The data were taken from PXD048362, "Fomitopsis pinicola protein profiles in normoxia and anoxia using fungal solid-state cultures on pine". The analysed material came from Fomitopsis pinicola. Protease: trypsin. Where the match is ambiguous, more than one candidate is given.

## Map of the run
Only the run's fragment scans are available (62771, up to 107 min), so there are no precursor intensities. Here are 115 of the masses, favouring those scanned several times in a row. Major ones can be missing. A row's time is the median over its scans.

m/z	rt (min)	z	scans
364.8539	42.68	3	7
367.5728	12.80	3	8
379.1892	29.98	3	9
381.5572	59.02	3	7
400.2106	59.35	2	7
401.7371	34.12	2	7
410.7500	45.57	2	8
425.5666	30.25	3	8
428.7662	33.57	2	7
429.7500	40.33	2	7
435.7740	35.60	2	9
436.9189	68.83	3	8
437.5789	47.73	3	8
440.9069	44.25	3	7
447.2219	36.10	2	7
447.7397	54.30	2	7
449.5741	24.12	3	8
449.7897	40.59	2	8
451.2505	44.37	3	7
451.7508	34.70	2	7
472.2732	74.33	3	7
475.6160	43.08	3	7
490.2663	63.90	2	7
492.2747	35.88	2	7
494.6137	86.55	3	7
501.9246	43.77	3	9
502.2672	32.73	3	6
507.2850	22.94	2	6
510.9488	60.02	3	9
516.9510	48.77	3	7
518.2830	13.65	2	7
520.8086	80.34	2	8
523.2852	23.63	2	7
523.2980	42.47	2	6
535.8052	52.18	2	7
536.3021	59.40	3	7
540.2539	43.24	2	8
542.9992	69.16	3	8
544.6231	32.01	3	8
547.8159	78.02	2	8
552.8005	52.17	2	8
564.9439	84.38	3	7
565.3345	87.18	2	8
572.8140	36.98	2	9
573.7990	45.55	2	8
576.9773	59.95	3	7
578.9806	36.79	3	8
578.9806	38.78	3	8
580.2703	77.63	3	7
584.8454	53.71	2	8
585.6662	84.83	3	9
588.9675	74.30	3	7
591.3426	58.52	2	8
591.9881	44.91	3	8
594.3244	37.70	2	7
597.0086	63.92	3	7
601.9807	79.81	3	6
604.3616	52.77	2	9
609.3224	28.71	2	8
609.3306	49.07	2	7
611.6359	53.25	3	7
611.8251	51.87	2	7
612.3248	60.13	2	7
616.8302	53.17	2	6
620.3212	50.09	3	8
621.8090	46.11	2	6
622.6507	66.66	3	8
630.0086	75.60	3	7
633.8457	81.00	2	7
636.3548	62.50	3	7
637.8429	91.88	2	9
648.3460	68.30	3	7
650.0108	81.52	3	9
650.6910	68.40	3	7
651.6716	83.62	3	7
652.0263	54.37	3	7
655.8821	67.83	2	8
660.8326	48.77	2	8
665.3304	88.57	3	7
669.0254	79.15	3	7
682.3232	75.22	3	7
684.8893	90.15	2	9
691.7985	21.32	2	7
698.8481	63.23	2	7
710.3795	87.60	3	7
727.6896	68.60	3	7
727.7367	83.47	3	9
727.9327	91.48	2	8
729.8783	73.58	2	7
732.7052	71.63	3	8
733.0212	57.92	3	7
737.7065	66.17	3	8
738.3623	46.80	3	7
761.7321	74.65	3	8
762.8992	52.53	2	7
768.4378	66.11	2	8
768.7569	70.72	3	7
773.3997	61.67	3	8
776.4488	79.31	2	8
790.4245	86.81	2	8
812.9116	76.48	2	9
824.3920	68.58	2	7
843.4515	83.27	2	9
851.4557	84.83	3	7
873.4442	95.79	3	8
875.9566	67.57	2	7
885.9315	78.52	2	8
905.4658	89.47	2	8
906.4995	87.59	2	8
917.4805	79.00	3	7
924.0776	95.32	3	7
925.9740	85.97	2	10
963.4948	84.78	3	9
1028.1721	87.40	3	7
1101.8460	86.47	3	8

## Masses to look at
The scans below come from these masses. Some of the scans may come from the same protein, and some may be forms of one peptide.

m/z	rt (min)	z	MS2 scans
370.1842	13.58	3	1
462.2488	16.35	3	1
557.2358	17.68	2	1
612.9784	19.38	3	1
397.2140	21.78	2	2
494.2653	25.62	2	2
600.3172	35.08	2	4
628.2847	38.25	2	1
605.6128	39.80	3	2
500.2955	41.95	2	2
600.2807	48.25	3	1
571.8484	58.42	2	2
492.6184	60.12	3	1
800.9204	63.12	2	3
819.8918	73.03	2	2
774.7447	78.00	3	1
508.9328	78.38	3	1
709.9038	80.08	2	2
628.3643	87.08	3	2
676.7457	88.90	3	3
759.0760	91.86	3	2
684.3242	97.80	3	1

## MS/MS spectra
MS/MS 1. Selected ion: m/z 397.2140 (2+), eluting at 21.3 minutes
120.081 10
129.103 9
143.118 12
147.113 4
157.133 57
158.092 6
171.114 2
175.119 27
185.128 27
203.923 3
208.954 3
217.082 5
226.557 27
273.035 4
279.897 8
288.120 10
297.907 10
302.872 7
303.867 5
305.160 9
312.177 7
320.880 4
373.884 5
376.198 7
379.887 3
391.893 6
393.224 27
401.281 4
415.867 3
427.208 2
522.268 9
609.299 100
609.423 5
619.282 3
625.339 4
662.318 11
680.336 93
Labelled peaks: [(175.119, "y1 +R"), (393.224, "y3 +AF"), (522.268, "y4 +E"), (609.299, "y5 +S"), (680.336, "y6 +A"), (185.128, "b2 +IA"), (158.092, "y1-NH3"), (305.160, "y2-NH3"), (376.198, "y3-NH3"), (157.133, "a2"), (217.082, "int(SE)"), (288.120, "int(ASE)"), (120.081, "immonium F")]
Hits:
1) IASEAFR	0.90
Source protein: TATA-binding protein interacting (TIP20) domain-containing protein (FOMPIDRAFT_1061571, S8FI96, Fomitopsis schrenkii)

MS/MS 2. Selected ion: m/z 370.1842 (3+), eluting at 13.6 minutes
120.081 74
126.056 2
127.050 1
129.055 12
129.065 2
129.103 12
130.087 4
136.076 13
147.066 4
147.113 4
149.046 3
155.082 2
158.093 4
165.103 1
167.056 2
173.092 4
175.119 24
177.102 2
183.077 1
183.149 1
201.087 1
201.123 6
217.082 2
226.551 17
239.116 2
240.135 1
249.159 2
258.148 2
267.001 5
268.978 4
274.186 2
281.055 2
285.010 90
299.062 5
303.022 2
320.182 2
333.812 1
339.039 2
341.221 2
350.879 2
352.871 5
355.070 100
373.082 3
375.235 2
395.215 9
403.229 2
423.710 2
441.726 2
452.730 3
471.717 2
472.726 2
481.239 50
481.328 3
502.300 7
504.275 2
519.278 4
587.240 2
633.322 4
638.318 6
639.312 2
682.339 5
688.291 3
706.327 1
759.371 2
Labelled peaks: [(175.119, "y1 +R"), (274.186, "y2 +V"), (375.235, "y3 +T"), (504.275, "y4 +E"), (633.322, "y5 +E"), (395.215, "y6^2 +R"), (452.730, "y7^2 +D"), (481.239, "y8^2 +G"), (158.093, "y1-NH3"), (472.726, "y8-NH3^2"), (177.102, "a2"), (120.081, "immonium F")]
Hits:
1) FGDREETVR	0.99
Source protein: TATA-binding protein interacting (TIP20) domain-containing protein (FOMPIDRAFT_1061571, S8FI96, Fomitopsis schrenkii)

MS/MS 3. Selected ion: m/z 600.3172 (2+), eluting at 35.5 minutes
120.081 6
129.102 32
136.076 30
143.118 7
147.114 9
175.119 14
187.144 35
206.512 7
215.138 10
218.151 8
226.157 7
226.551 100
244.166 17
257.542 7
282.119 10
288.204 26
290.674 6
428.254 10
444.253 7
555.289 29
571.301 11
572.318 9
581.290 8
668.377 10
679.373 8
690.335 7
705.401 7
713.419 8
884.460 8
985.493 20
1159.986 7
Labelled peaks: [(175.119, "y1 +R"), (555.289, "y5"), (668.377, "y6 +L"), (884.460, "y8 +SE"), (985.493, "y9 +T"), (215.138, "b2 +TI"), (187.144, "a2")]
Hits:
1) TITSELPPEGR	0.99
Source protein: TATA-binding protein interacting (TIP20) domain-containing protein (FOMPIDRAFT_1061571, S8FI96, Fomitopsis schrenkii)

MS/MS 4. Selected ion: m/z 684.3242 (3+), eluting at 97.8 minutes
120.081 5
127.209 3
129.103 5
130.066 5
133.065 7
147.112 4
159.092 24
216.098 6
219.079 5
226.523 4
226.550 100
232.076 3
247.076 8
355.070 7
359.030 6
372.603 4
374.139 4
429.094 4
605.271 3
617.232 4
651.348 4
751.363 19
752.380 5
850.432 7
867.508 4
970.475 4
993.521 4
Labelled peaks: [(147.112, "y1 +K"), (751.363, "y7"), (850.432, "y8 +V"), (232.076, "b2 +AC(cam)"), (617.232, "b6"), (129.103, "y1-H2O"), (159.092, "immonium W")]
Hits:
1) AC(cam)AENAIGDLWVSATDVMK	0.90
Source protein: TATA-binding protein interacting (TIP20) domain-containing protein (FOMPIDRAFT_1061571, S8FI96, Fomitopsis schrenkii)

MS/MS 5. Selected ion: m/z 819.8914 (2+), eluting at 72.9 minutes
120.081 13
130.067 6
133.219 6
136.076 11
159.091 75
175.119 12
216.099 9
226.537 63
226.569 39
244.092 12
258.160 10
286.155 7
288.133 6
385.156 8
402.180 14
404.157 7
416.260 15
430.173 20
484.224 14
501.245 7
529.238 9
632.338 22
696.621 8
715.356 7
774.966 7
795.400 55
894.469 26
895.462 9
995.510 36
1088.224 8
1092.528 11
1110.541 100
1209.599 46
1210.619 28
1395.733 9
Labelled peaks: no ion series assigned
Hits: no peptide assigned

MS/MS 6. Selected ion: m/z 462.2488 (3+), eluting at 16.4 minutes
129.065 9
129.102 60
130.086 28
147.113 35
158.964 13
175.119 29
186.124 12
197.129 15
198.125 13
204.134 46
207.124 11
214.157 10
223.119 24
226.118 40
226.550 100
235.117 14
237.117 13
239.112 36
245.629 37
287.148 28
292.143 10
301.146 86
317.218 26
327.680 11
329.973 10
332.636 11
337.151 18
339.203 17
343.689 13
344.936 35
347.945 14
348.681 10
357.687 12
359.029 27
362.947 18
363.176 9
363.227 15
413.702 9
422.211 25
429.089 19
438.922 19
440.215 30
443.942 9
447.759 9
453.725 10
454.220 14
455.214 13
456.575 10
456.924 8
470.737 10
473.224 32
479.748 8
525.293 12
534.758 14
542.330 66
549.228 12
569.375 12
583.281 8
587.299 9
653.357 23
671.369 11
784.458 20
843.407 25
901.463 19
Labelled peaks: [(147.113, "y1 +K"), (204.134, "y2 +G"), (317.218, "y3 +L"), (542.330, "y5 +PQ"), (671.369, "y6 +E"), (784.458, "y7 +I"), (525.293, "y9^2 +HQ"), (239.112, "b2 +HT"), (473.224, "b4 +PH"), (237.117, "b4^2"), (301.146, "b5^2 +Q"), (357.687, "b6^2 +I"), (843.407, "b7 +E"), (422.211, "b7^2"), (470.737, "b8^2 +P"), (534.758, "b9^2 +Q"), (129.102, "y1-H2O"), (130.086, "y1-NH3"), (186.124, "y2-H2O"), (653.357, "y6-H2O"), (327.680, "y6-NH3^2"), (447.759, "y8-H2O^2"), (455.214, "b4-H2O"), (583.281, "b5-H2O"), (292.143, "b5-H2O^2"), (348.681, "b6-H2O^2"), (413.702, "b7-NH3^2"), (456.575, "prec-NH3^3"), (198.125, "int(PQ-CO)"), (207.124, "int(PH-CO)"), (226.118, "int(PQ)"), (235.117, "int(PH)"), (339.203, "int(PQL)"), (363.176, "int(PHQ)")]
Hits:
1) HTPHQIEPQLGK	0.99
Source protein: TATA-binding protein interacting (TIP20) domain-containing protein (FOMPIDRAFT_1061571, S8FI96, Fomitopsis schrenkii)

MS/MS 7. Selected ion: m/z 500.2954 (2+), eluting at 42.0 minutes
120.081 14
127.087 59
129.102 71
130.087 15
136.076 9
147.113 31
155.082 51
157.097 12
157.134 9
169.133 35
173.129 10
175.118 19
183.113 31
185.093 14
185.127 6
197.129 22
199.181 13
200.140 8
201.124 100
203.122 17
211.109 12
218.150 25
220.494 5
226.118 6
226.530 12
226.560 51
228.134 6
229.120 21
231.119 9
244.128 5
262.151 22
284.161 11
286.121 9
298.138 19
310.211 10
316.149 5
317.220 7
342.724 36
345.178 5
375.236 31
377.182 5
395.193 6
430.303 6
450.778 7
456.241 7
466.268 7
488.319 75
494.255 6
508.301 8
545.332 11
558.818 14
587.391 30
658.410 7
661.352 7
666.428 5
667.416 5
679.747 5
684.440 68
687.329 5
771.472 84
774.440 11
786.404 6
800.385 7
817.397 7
Labelled peaks: [(175.118, "y1 +R"), (262.151, "y2 +S"), (375.236, "y3 +I"), (488.319, "y4 +L"), (587.391, "y5 +V"), (684.440, "y6 +P"), (342.724, "y6^2"), (771.472, "y7 +S"), (229.120, "b2 +EV"), (316.149, "b3 +S"), (666.428, "y6-H2O"), (667.416, "y6-NH3"), (211.109, "b2-H2O"), (298.138, "b3-H2O"), (395.193, "b4-H2O"), (494.255, "b5-H2O"), (201.124, "a2"), (157.097, "int(SP-CO)"), (169.133, "int(PV-CO)"), (185.093, "int(SP)"), (197.129, "int(PV)"), (284.161, "int(VSP)"), (310.211, "int(PVL)")]
Hits:
1) EVSPVLISR	0.99
Source protein: TATA-binding protein interacting (TIP20) domain-containing protein (FOMPIDRAFT_1061571, S8FI96, Fomitopsis schrenkii)

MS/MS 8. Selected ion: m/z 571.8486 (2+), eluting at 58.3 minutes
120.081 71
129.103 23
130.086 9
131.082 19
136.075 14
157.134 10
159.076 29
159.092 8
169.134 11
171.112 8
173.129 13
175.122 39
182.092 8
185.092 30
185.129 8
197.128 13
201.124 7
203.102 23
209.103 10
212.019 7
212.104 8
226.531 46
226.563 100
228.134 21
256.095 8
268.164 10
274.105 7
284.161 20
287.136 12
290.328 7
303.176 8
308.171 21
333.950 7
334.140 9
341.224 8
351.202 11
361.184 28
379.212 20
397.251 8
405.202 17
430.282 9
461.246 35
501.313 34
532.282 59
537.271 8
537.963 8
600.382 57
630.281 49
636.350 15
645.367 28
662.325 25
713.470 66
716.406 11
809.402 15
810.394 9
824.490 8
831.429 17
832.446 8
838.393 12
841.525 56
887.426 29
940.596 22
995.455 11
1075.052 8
Labelled peaks: [(175.122, "y1 +R"), (430.282, "y4 +AIA"), (501.313, "y5 +A"), (600.382, "y6 +V"), (713.470, "y7 +L"), (841.525, "y8 +Q"), (940.596, "y9 +V"), (203.102, "b2 +TT"), (824.490, "y8-NH3"), (185.092, "b2-H2O"), (284.161, "b3-H2O")]
Hits:
1) TTVQLVAAIAR	0.99
Source protein: TATA-binding protein interacting (TIP20) domain-containing protein (FOMPIDRAFT_1061571, S8FI96, Fomitopsis schrenkii)

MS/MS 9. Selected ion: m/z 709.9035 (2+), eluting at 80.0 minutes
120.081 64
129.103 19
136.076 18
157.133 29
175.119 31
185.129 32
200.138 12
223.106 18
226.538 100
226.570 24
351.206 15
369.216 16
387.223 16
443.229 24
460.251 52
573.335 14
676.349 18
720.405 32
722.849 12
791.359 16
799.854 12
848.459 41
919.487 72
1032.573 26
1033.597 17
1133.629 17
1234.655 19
Labelled peaks: [(175.119, "y1 +R"), (460.251, "y4 +PST"), (573.335, "y5 +L"), (720.405, "y6 +F"), (848.459, "y7 +Q"), (919.487, "y8 +A"), (1032.573, "y9 +L"), (1133.629, "y10 +T"), (1234.655, "y11 +T"), (185.129, "b2 +AI"), (387.223, "b4 +TT"), (443.229, "y4-NH3"), (369.216, "b4-H2O"), (157.133, "a2"), (120.081, "immonium F")]
Hits:
1) AITTLAQFLPSTR	0.99
Source protein: TATA-binding protein interacting (TIP20) domain-containing protein (FOMPIDRAFT_1061571, S8FI96, Fomitopsis schrenkii)

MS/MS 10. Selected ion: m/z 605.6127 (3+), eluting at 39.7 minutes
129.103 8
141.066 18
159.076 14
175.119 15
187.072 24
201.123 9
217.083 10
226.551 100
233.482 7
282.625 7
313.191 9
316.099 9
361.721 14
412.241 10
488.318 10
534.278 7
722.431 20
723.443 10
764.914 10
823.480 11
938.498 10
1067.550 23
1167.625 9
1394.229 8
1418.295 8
Labelled peaks: [(175.119, "y1 +R"), (488.318, "y4 +SLL"), (313.191, "y5^2 +H"), (722.431, "y6 +P"), (361.721, "y6^2"), (823.480, "y7 +T"), (412.241, "y7^2"), (938.498, "y8 +D"), (1067.550, "y9 +E"), (534.278, "y9^2"), (187.072, "b2 +AD"), (159.076, "a2"), (201.123, "int(SL)"), (217.083, "int(DT)")]
Hits:
1) ADEGM(ox)EVEDTPHSLLR	0.99
Source protein: TATA-binding protein interacting (TIP20) domain-containing protein (FOMPIDRAFT_1061571, S8FI96, Fomitopsis schrenkii)

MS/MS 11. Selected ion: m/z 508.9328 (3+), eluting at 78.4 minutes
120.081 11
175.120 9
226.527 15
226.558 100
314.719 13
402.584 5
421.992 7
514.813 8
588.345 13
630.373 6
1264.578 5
Labelled peaks: [(175.120, "y1 +R"), (314.719, "y5^2"), (514.813, "y9^2"), (588.345, "y10^2 +F"), (120.081, "immonium F")]
Hits:
1) SDM(ox)FTALDALLRR	0.90
Source protein: TATA-binding protein interacting (TIP20) domain-containing protein (FOMPIDRAFT_1061571, S8FI96, Fomitopsis schrenkii)

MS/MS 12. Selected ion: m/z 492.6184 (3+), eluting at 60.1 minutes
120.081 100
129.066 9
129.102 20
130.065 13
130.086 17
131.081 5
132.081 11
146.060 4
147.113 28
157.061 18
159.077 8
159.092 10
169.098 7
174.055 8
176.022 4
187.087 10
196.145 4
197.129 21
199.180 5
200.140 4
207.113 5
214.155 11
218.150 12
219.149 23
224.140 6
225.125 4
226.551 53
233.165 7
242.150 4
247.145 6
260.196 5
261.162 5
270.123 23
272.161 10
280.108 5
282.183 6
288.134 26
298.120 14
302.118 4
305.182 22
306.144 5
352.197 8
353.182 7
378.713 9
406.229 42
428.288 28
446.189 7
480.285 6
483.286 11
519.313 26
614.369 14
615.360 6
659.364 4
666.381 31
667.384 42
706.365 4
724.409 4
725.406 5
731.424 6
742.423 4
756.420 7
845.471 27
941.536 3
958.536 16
Labelled peaks: [(147.113, "y1 +K"), (731.424, "y6"), (845.471, "y7 +N"), (958.536, "y8 +L"), (615.360, "y11^2 +SAL"), (247.145, "b2 +VF"), (129.102, "y1-H2O"), (130.086, "y1-NH3"), (941.536, "y8-NH3"), (219.149, "a2"), (272.161, "int(SAL)"), (288.134, "int(FSA-H2O)"), (306.144, "int(FSA)"), (120.081, "immonium F")]
Hits:
1) VFSALLNTMRPVK	0.90
Source protein: TATA-binding protein interacting (TIP20) domain-containing protein (FOMPIDRAFT_1061571, S8FI96, Fomitopsis schrenkii)
Likely co-fragmented peptide: EWFLTSAK [z=2] - y2 218.150, y3 305.182, y4 406.229, y5 519.313, y6 666.381

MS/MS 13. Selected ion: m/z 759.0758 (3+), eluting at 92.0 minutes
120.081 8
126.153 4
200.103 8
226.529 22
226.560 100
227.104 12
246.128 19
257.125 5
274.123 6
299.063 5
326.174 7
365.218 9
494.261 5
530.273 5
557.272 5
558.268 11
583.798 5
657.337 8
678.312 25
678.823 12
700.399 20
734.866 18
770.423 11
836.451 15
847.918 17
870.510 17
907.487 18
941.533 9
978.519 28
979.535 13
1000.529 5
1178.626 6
Labelled peaks: [(365.218, "y3 +FAK"), (494.261, "y4 +E"), (836.451, "y8"), (907.487, "y9 +A"), (978.519, "y10 +A"), (1178.626, "y12 +SI"), (274.123, "b2 +C(cam)I"), (558.268, "b5 +GQV"), (657.337, "b6 +V"), (770.423, "b7 +I"), (246.128, "a2"), (530.273, "a5"), (200.103, "int(AAG)"), (120.081, "immonium F")]
Hits:
1) C(cam)IGQVVIAQQSIAAGTIAEFAK	0.90
Source protein: TATA-binding protein interacting (TIP20) domain-containing protein (FOMPIDRAFT_1061571, S8FI96, Fomitopsis schrenkii)

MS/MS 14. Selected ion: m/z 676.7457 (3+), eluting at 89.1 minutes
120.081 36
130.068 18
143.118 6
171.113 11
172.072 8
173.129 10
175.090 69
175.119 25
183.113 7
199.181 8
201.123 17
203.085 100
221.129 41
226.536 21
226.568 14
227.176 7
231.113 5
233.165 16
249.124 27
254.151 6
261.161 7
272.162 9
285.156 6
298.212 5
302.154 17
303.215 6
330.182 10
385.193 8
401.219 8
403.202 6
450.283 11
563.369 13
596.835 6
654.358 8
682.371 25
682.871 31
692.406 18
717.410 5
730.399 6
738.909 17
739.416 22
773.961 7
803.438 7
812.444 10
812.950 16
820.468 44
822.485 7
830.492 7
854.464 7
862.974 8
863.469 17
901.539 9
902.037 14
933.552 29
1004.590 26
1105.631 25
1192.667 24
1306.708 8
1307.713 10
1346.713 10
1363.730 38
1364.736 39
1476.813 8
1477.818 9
Labelled peaks: [(175.119, "y1 +R"), (1105.631, "y9"), (717.410, "y12^2 +ATR"), (773.961, "y13^2 +I"), (830.492, "y14^2 +I"), (901.539, "y16^2 +AA"), (227.176, "b2 +LL"), (298.212, "b3 +A"), (199.181, "a2"), (902.037, "y16^2 iso1")]
Hits:
1) LLAAIIATRPELLTTLYR	0.90
Source protein: TATA-binding protein interacting (TIP20) domain-containing protein (FOMPIDRAFT_1061571, S8FI96, Fomitopsis schrenkii)
Likely co-fragmented peptide: MAVTFLGNSTAIQELFKR [z=3] - b2 203.085, b3 302.154, y2 303.215, b4 403.202, y3 450.283, y4 563.369, y5 692.406, y6 820.468, y7 933.552, y8 1004.590, y10 1192.667, y11 1306.708, y12 1363.730, y13 1476.813

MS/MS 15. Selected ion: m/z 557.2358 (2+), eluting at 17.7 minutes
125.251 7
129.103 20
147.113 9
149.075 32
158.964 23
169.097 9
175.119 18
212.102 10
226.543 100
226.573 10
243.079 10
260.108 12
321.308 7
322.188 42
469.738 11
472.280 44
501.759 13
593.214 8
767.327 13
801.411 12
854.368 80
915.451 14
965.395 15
Labelled peaks: [(175.119, "y1 +R"), (322.188, "y2 +F"), (767.327, "y6"), (854.368, "y7 +S"), (260.108, "b2 +MQ"), (965.395, "y8-NH3"), (243.079, "b2-NH3")]
Hits:
1) MQSSDQDFR	0.99
Source protein: TATA-binding protein interacting (TIP20) domain-containing protein (FOMPIDRAFT_1061571, S8FI96, Fomitopsis schrenkii)

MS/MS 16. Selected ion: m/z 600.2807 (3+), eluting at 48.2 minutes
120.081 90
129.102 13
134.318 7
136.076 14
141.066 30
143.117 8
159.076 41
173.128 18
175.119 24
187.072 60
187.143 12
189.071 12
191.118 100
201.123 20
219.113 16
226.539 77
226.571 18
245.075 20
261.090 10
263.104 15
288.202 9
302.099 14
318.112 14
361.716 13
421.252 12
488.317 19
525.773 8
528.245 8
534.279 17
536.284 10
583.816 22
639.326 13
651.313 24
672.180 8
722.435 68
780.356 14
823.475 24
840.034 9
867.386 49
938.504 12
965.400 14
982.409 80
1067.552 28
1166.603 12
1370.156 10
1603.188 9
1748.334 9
Against scan 10, this peptide measures about 16.00 Da lighter. Shared peaks include scan 10's y1, y4, y6, y6^2, y7, y8, y9 and y9^2.
Labelled peaks: [(175.119, "y1 +R"), (288.202, "y2 +L"), (488.317, "y4 +SL"), (722.435, "y6 +PH"), (361.716, "y6^2"), (823.475, "y7 +T"), (938.504, "y8 +D"), (1067.552, "y9 +E"), (534.279, "y9^2"), (1166.603, "y10 +V"), (583.816, "y10^2"), (187.072, "b2 +AD"), (525.773, "y9-NH3^2"), (639.326, "y11-H2O^2"), (159.076, "a2"), (302.099, "int(DEG)"), (318.112, "int(EGM)")]
Hits:
1) ADEGMEVEDTPHSLLR	0.99
Source protein: TATA-binding protein interacting (TIP20) domain-containing protein (FOMPIDRAFT_1061571, S8FI96, Fomitopsis schrenkii)
Likely co-fragmented peptide: AFDSEDDFVR [z=2] - b2 219.113, y3 421.252, y4 536.284, y5 651.313, y6 780.356, y7 867.386, y8 982.409

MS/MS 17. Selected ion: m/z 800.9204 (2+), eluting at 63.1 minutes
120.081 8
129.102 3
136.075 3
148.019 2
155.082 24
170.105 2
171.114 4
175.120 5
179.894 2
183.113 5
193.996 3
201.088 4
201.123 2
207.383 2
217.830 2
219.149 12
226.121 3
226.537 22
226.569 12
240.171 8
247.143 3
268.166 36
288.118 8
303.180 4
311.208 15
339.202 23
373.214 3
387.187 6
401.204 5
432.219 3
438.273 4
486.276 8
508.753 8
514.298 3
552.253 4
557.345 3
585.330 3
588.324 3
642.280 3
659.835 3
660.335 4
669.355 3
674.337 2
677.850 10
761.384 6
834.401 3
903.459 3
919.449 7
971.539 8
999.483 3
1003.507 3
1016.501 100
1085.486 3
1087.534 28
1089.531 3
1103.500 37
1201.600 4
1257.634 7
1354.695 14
Labelled peaks: [(175.120, "y1 +R"), (303.180, "y2 +Q"), (432.219, "y3 +E"), (674.337, "y5 +LE"), (761.384, "y6 +S"), (919.449, "y8 +SA"), (1016.501, "y9 +P"), (508.753, "y9^2"), (1087.534, "y10 +A"), (1257.634, "y12 +GL"), (1354.695, "y13 +P"), (677.850, "y13^2"), (247.143, "b2 +VF"), (514.298, "b5 +PGL"), (585.330, "b6 +A"), (999.483, "y9-NH3"), (219.149, "a2"), (557.345, "a6"), (155.082, "int(PG)"), (171.114, "int(GL)"), (183.113, "int(SL-H2O)"), (201.123, "int(SL)"), (268.166, "int(PGL)"), (339.202, "int(PGLA)"), (401.204, "int(ASLE)"), (120.081, "immonium F")]
Hits:
1) VFPGLAPSASLEEQR	0.99
Source protein: TATA-binding protein interacting (TIP20) domain-containing protein (FOMPIDRAFT_1061571, S8FI96, Fomitopsis schrenkii)

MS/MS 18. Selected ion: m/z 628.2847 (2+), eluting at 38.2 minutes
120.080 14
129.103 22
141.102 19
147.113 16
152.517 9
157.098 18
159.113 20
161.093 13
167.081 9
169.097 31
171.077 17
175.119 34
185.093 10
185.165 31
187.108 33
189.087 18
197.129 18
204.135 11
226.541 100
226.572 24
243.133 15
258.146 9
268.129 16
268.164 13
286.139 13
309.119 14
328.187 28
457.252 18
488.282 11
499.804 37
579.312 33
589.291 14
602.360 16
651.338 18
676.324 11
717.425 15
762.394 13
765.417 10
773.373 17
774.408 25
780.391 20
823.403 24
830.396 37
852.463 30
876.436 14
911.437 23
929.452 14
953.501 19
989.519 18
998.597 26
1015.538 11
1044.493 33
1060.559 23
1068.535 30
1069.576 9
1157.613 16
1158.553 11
Labelled peaks: [(175.119, "y1 +R"), (488.282, "y4 +VVD"), (651.338, "y5 +Y"), (780.391, "y6 +E"), (911.437, "y7 +M"), (189.087, "a2")]
Hits:
1) ESQMEYVVDR	0.90
Source protein: TATA-binding protein interacting (TIP20) domain-containing protein (FOMPIDRAFT_1061571, S8FI96, Fomitopsis schrenkii)
Likely co-fragmented peptide: VLDVGC(cam)GVGGPAR [z=2] - b3 328.187, y5 457.252, y8 773.373, y9 830.396, y11 1044.493

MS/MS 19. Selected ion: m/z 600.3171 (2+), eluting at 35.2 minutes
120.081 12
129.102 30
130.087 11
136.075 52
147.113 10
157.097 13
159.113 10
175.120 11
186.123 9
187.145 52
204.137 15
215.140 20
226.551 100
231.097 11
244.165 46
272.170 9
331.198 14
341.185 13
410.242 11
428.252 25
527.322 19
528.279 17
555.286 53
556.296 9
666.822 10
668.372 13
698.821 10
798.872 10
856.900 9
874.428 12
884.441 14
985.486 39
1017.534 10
Same precursor as scan 3 and at about the same time. Recurring here: that scan's b2, y1, y5, y6, y8 and y9.
Labelled peaks: [(175.120, "y1 +R"), (555.286, "y5"), (668.372, "y6 +L"), (884.441, "y8 +SE"), (985.486, "y9 +T"), (215.140, "b2 +TI"), (187.145, "a2")]
Hits:
1) TITSELPPEGR	0.99
Source protein: TATA-binding protein interacting (TIP20) domain-containing protein (FOMPIDRAFT_1061571, S8FI96, Fomitopsis schrenkii)

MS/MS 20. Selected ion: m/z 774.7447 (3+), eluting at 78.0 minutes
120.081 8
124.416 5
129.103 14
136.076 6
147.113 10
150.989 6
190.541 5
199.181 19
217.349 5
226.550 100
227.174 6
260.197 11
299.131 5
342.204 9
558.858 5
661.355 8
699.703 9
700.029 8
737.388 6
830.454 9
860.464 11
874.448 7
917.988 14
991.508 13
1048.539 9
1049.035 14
Labelled peaks: [(147.113, "y1 +K"), (260.197, "y2 +L"), (830.454, "y15^2"), (1048.539, "y19^2"), (227.174, "b2 +LI"), (342.204, "b3 +D"), (129.103, "y1-H2O"), (199.181, "a2"), (120.081, "immonium F"), (1049.035, "y19^2 iso1")]
Hits:
1) LIDFSSGKDDELRDISSLALK	0.90
Source protein: TATA-binding protein interacting (TIP20) domain-containing protein (FOMPIDRAFT_1061571, S8FI96, Fomitopsis schrenkii)

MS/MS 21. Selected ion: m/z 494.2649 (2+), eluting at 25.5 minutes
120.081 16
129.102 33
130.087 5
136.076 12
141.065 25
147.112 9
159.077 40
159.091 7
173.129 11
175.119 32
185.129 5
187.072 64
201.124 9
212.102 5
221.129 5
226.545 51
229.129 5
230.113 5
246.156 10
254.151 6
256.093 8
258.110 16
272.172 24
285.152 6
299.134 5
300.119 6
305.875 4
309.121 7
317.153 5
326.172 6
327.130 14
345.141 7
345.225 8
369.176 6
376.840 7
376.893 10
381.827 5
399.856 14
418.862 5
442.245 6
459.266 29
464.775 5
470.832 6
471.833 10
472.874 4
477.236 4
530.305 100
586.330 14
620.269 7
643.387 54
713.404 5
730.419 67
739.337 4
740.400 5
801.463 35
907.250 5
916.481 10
Labelled peaks: [(175.119, "y1 +R"), (246.156, "y2 +A"), (345.225, "y3 +V"), (459.266, "y4 +N"), (530.305, "y5 +A"), (643.387, "y6 +L"), (730.419, "y7 +S"), (801.463, "y8 +A"), (916.481, "y9 +D"), (187.072, "b2 +AD"), (258.110, "b3 +A"), (345.141, "b4 +S"), (229.129, "y2-NH3"), (442.245, "y4-NH3"), (327.130, "b4-H2O"), (159.077, "a2"), (230.113, "a3"), (173.129, "int(SL-CO)"), (185.129, "int(LA)"), (201.124, "int(SL)")]
Hits:
1) ADASLANVAR	0.99
Source protein: TATA-binding protein interacting (TIP20) domain-containing protein (FOMPIDRAFT_1061571, S8FI96, Fomitopsis schrenkii)

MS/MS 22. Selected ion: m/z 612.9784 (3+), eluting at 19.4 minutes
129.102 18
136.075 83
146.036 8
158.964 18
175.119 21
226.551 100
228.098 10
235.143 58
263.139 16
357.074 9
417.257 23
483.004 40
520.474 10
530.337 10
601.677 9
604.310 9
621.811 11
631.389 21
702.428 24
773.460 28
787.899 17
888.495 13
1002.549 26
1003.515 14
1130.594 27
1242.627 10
Labelled peaks: [(175.119, "y1 +R"), (417.257, "y4 +GGK"), (530.337, "y5 +I"), (631.389, "y6 +T"), (702.428, "y7 +A"), (773.460, "y8 +A"), (888.495, "y9 +D"), (1130.594, "y11 +QN"), (787.899, "y16^2"), (263.139, "b2 +VY"), (235.143, "a2"), (136.075, "immonium Y")]
Hits:
1) VYGSTAQQNDAATIGGKR	0.99
Source protein: TATA-binding protein interacting (TIP20) domain-containing protein (FOMPIDRAFT_1061571, S8FI96, Fomitopsis schrenkii)

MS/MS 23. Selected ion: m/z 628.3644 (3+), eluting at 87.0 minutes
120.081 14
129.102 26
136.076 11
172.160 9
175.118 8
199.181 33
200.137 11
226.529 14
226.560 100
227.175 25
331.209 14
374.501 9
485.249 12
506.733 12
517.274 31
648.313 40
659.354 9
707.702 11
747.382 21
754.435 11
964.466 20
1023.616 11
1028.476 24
Labelled peaks: [(175.118, "y1 +R"), (331.209, "y3 +VG"), (517.274, "y5 +GE"), (648.313, "y6 +M"), (747.382, "y7 +V"), (200.137, "b2 +AK"), (1023.616, "b10")]
Hits:
1) AKPSQVVLSLLVMGEVGR	0.90
Source protein: TATA-binding protein interacting (TIP20) domain-containing protein (FOMPIDRAFT_1061571, S8FI96, Fomitopsis schrenkii)

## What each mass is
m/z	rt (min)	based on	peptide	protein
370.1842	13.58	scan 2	FGDREETVR	TATA-binding protein interacting (TIP20) domain-containing protein (S8FI96)
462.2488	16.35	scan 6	HTPHQIEPQLGK	TATA-binding protein interacting (TIP20) domain-containing protein (S8FI96)
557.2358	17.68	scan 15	MQSSDQDFR	TATA-binding protein interacting (TIP20) domain-containing protein (S8FI96)
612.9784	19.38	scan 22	VYGSTAQQNDAATIGGKR	TATA-binding protein interacting (TIP20) domain-containing protein (S8FI96)
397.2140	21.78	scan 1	IASEAFR	TATA-binding protein interacting (TIP20) domain-containing protein (S8FI96)
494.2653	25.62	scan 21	ADASLANVAR	TATA-binding protein interacting (TIP20) domain-containing protein (S8FI96)
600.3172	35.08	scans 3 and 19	TITSELPPEGR	TATA-binding protein interacting (TIP20) domain-containing protein (S8FI96)
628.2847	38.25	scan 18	ESQMEYVVDR	TATA-binding protein interacting (TIP20) domain-containing protein (S8FI96)
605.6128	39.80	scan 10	ADEGM(ox)EVEDTPHSLLR	TATA-binding protein interacting (TIP20) domain-containing protein (S8FI96)
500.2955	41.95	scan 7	EVSPVLISR	TATA-binding protein interacting (TIP20) domain-containing protein (S8FI96)
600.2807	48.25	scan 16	ADEGMEVEDTPHSLLR	TATA-binding protein interacting (TIP20) domain-containing protein (S8FI96)
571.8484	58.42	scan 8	TTVQLVAAIAR	TATA-binding protein interacting (TIP20) domain-containing protein (S8FI96)
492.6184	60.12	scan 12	VFSALLNTMRPVK	TATA-binding protein interacting (TIP20) domain-containing protein (S8FI96)
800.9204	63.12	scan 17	VFPGLAPSASLEEQR	TATA-binding protein interacting (TIP20) domain-containing protein (S8FI96)
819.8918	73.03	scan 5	no label	-
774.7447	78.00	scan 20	LIDFSSGKDDELRDISSLALK	TATA-binding protein interacting (TIP20) domain-containing protein (S8FI96)
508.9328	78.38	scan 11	SDM(ox)FTALDALLRR	TATA-binding protein interacting (TIP20) domain-containing protein (S8FI96)
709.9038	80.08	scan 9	AITTLAQFLPSTR	TATA-binding protein interacting (TIP20) domain-containing protein (S8FI96)
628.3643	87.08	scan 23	AKPSQVVLSLLVMGEVGR	TATA-binding protein interacting (TIP20) domain-containing protein (S8FI96)
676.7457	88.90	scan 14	LLAAIIATRPELLTTLYR	TATA-binding protein interacting (TIP20) domain-containing protein (S8FI96)
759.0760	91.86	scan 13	C(cam)IGQVVIAQQSIAAGTIAEFAK	TATA-binding protein interacting (TIP20) domain-containing protein (S8FI96)
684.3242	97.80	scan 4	AC(cam)AENAIGDLWVSATDVMK	TATA-binding protein interacting (TIP20) domain-containing protein (S8FI96)

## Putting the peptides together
- Scans 1, 2, 3, 4, 6, 7, 8, 9, 10, 11, 12, 13, 14, 15, 16, 17, 18, 19, 20, 21, 22 and 23: 20 peptides of TATA-binding protein interacting (TIP20) domain-containing protein (FOMPIDRAFT_1061571, S8FI96, Fomitopsis schrenkii). These scans cover residues 14-22, 82-123, 196-208, 220-257, 355-390, 406-423, 426-441, 551-570, 597-615, 673-685, 792-823 and 831-848 of its 1221 residues.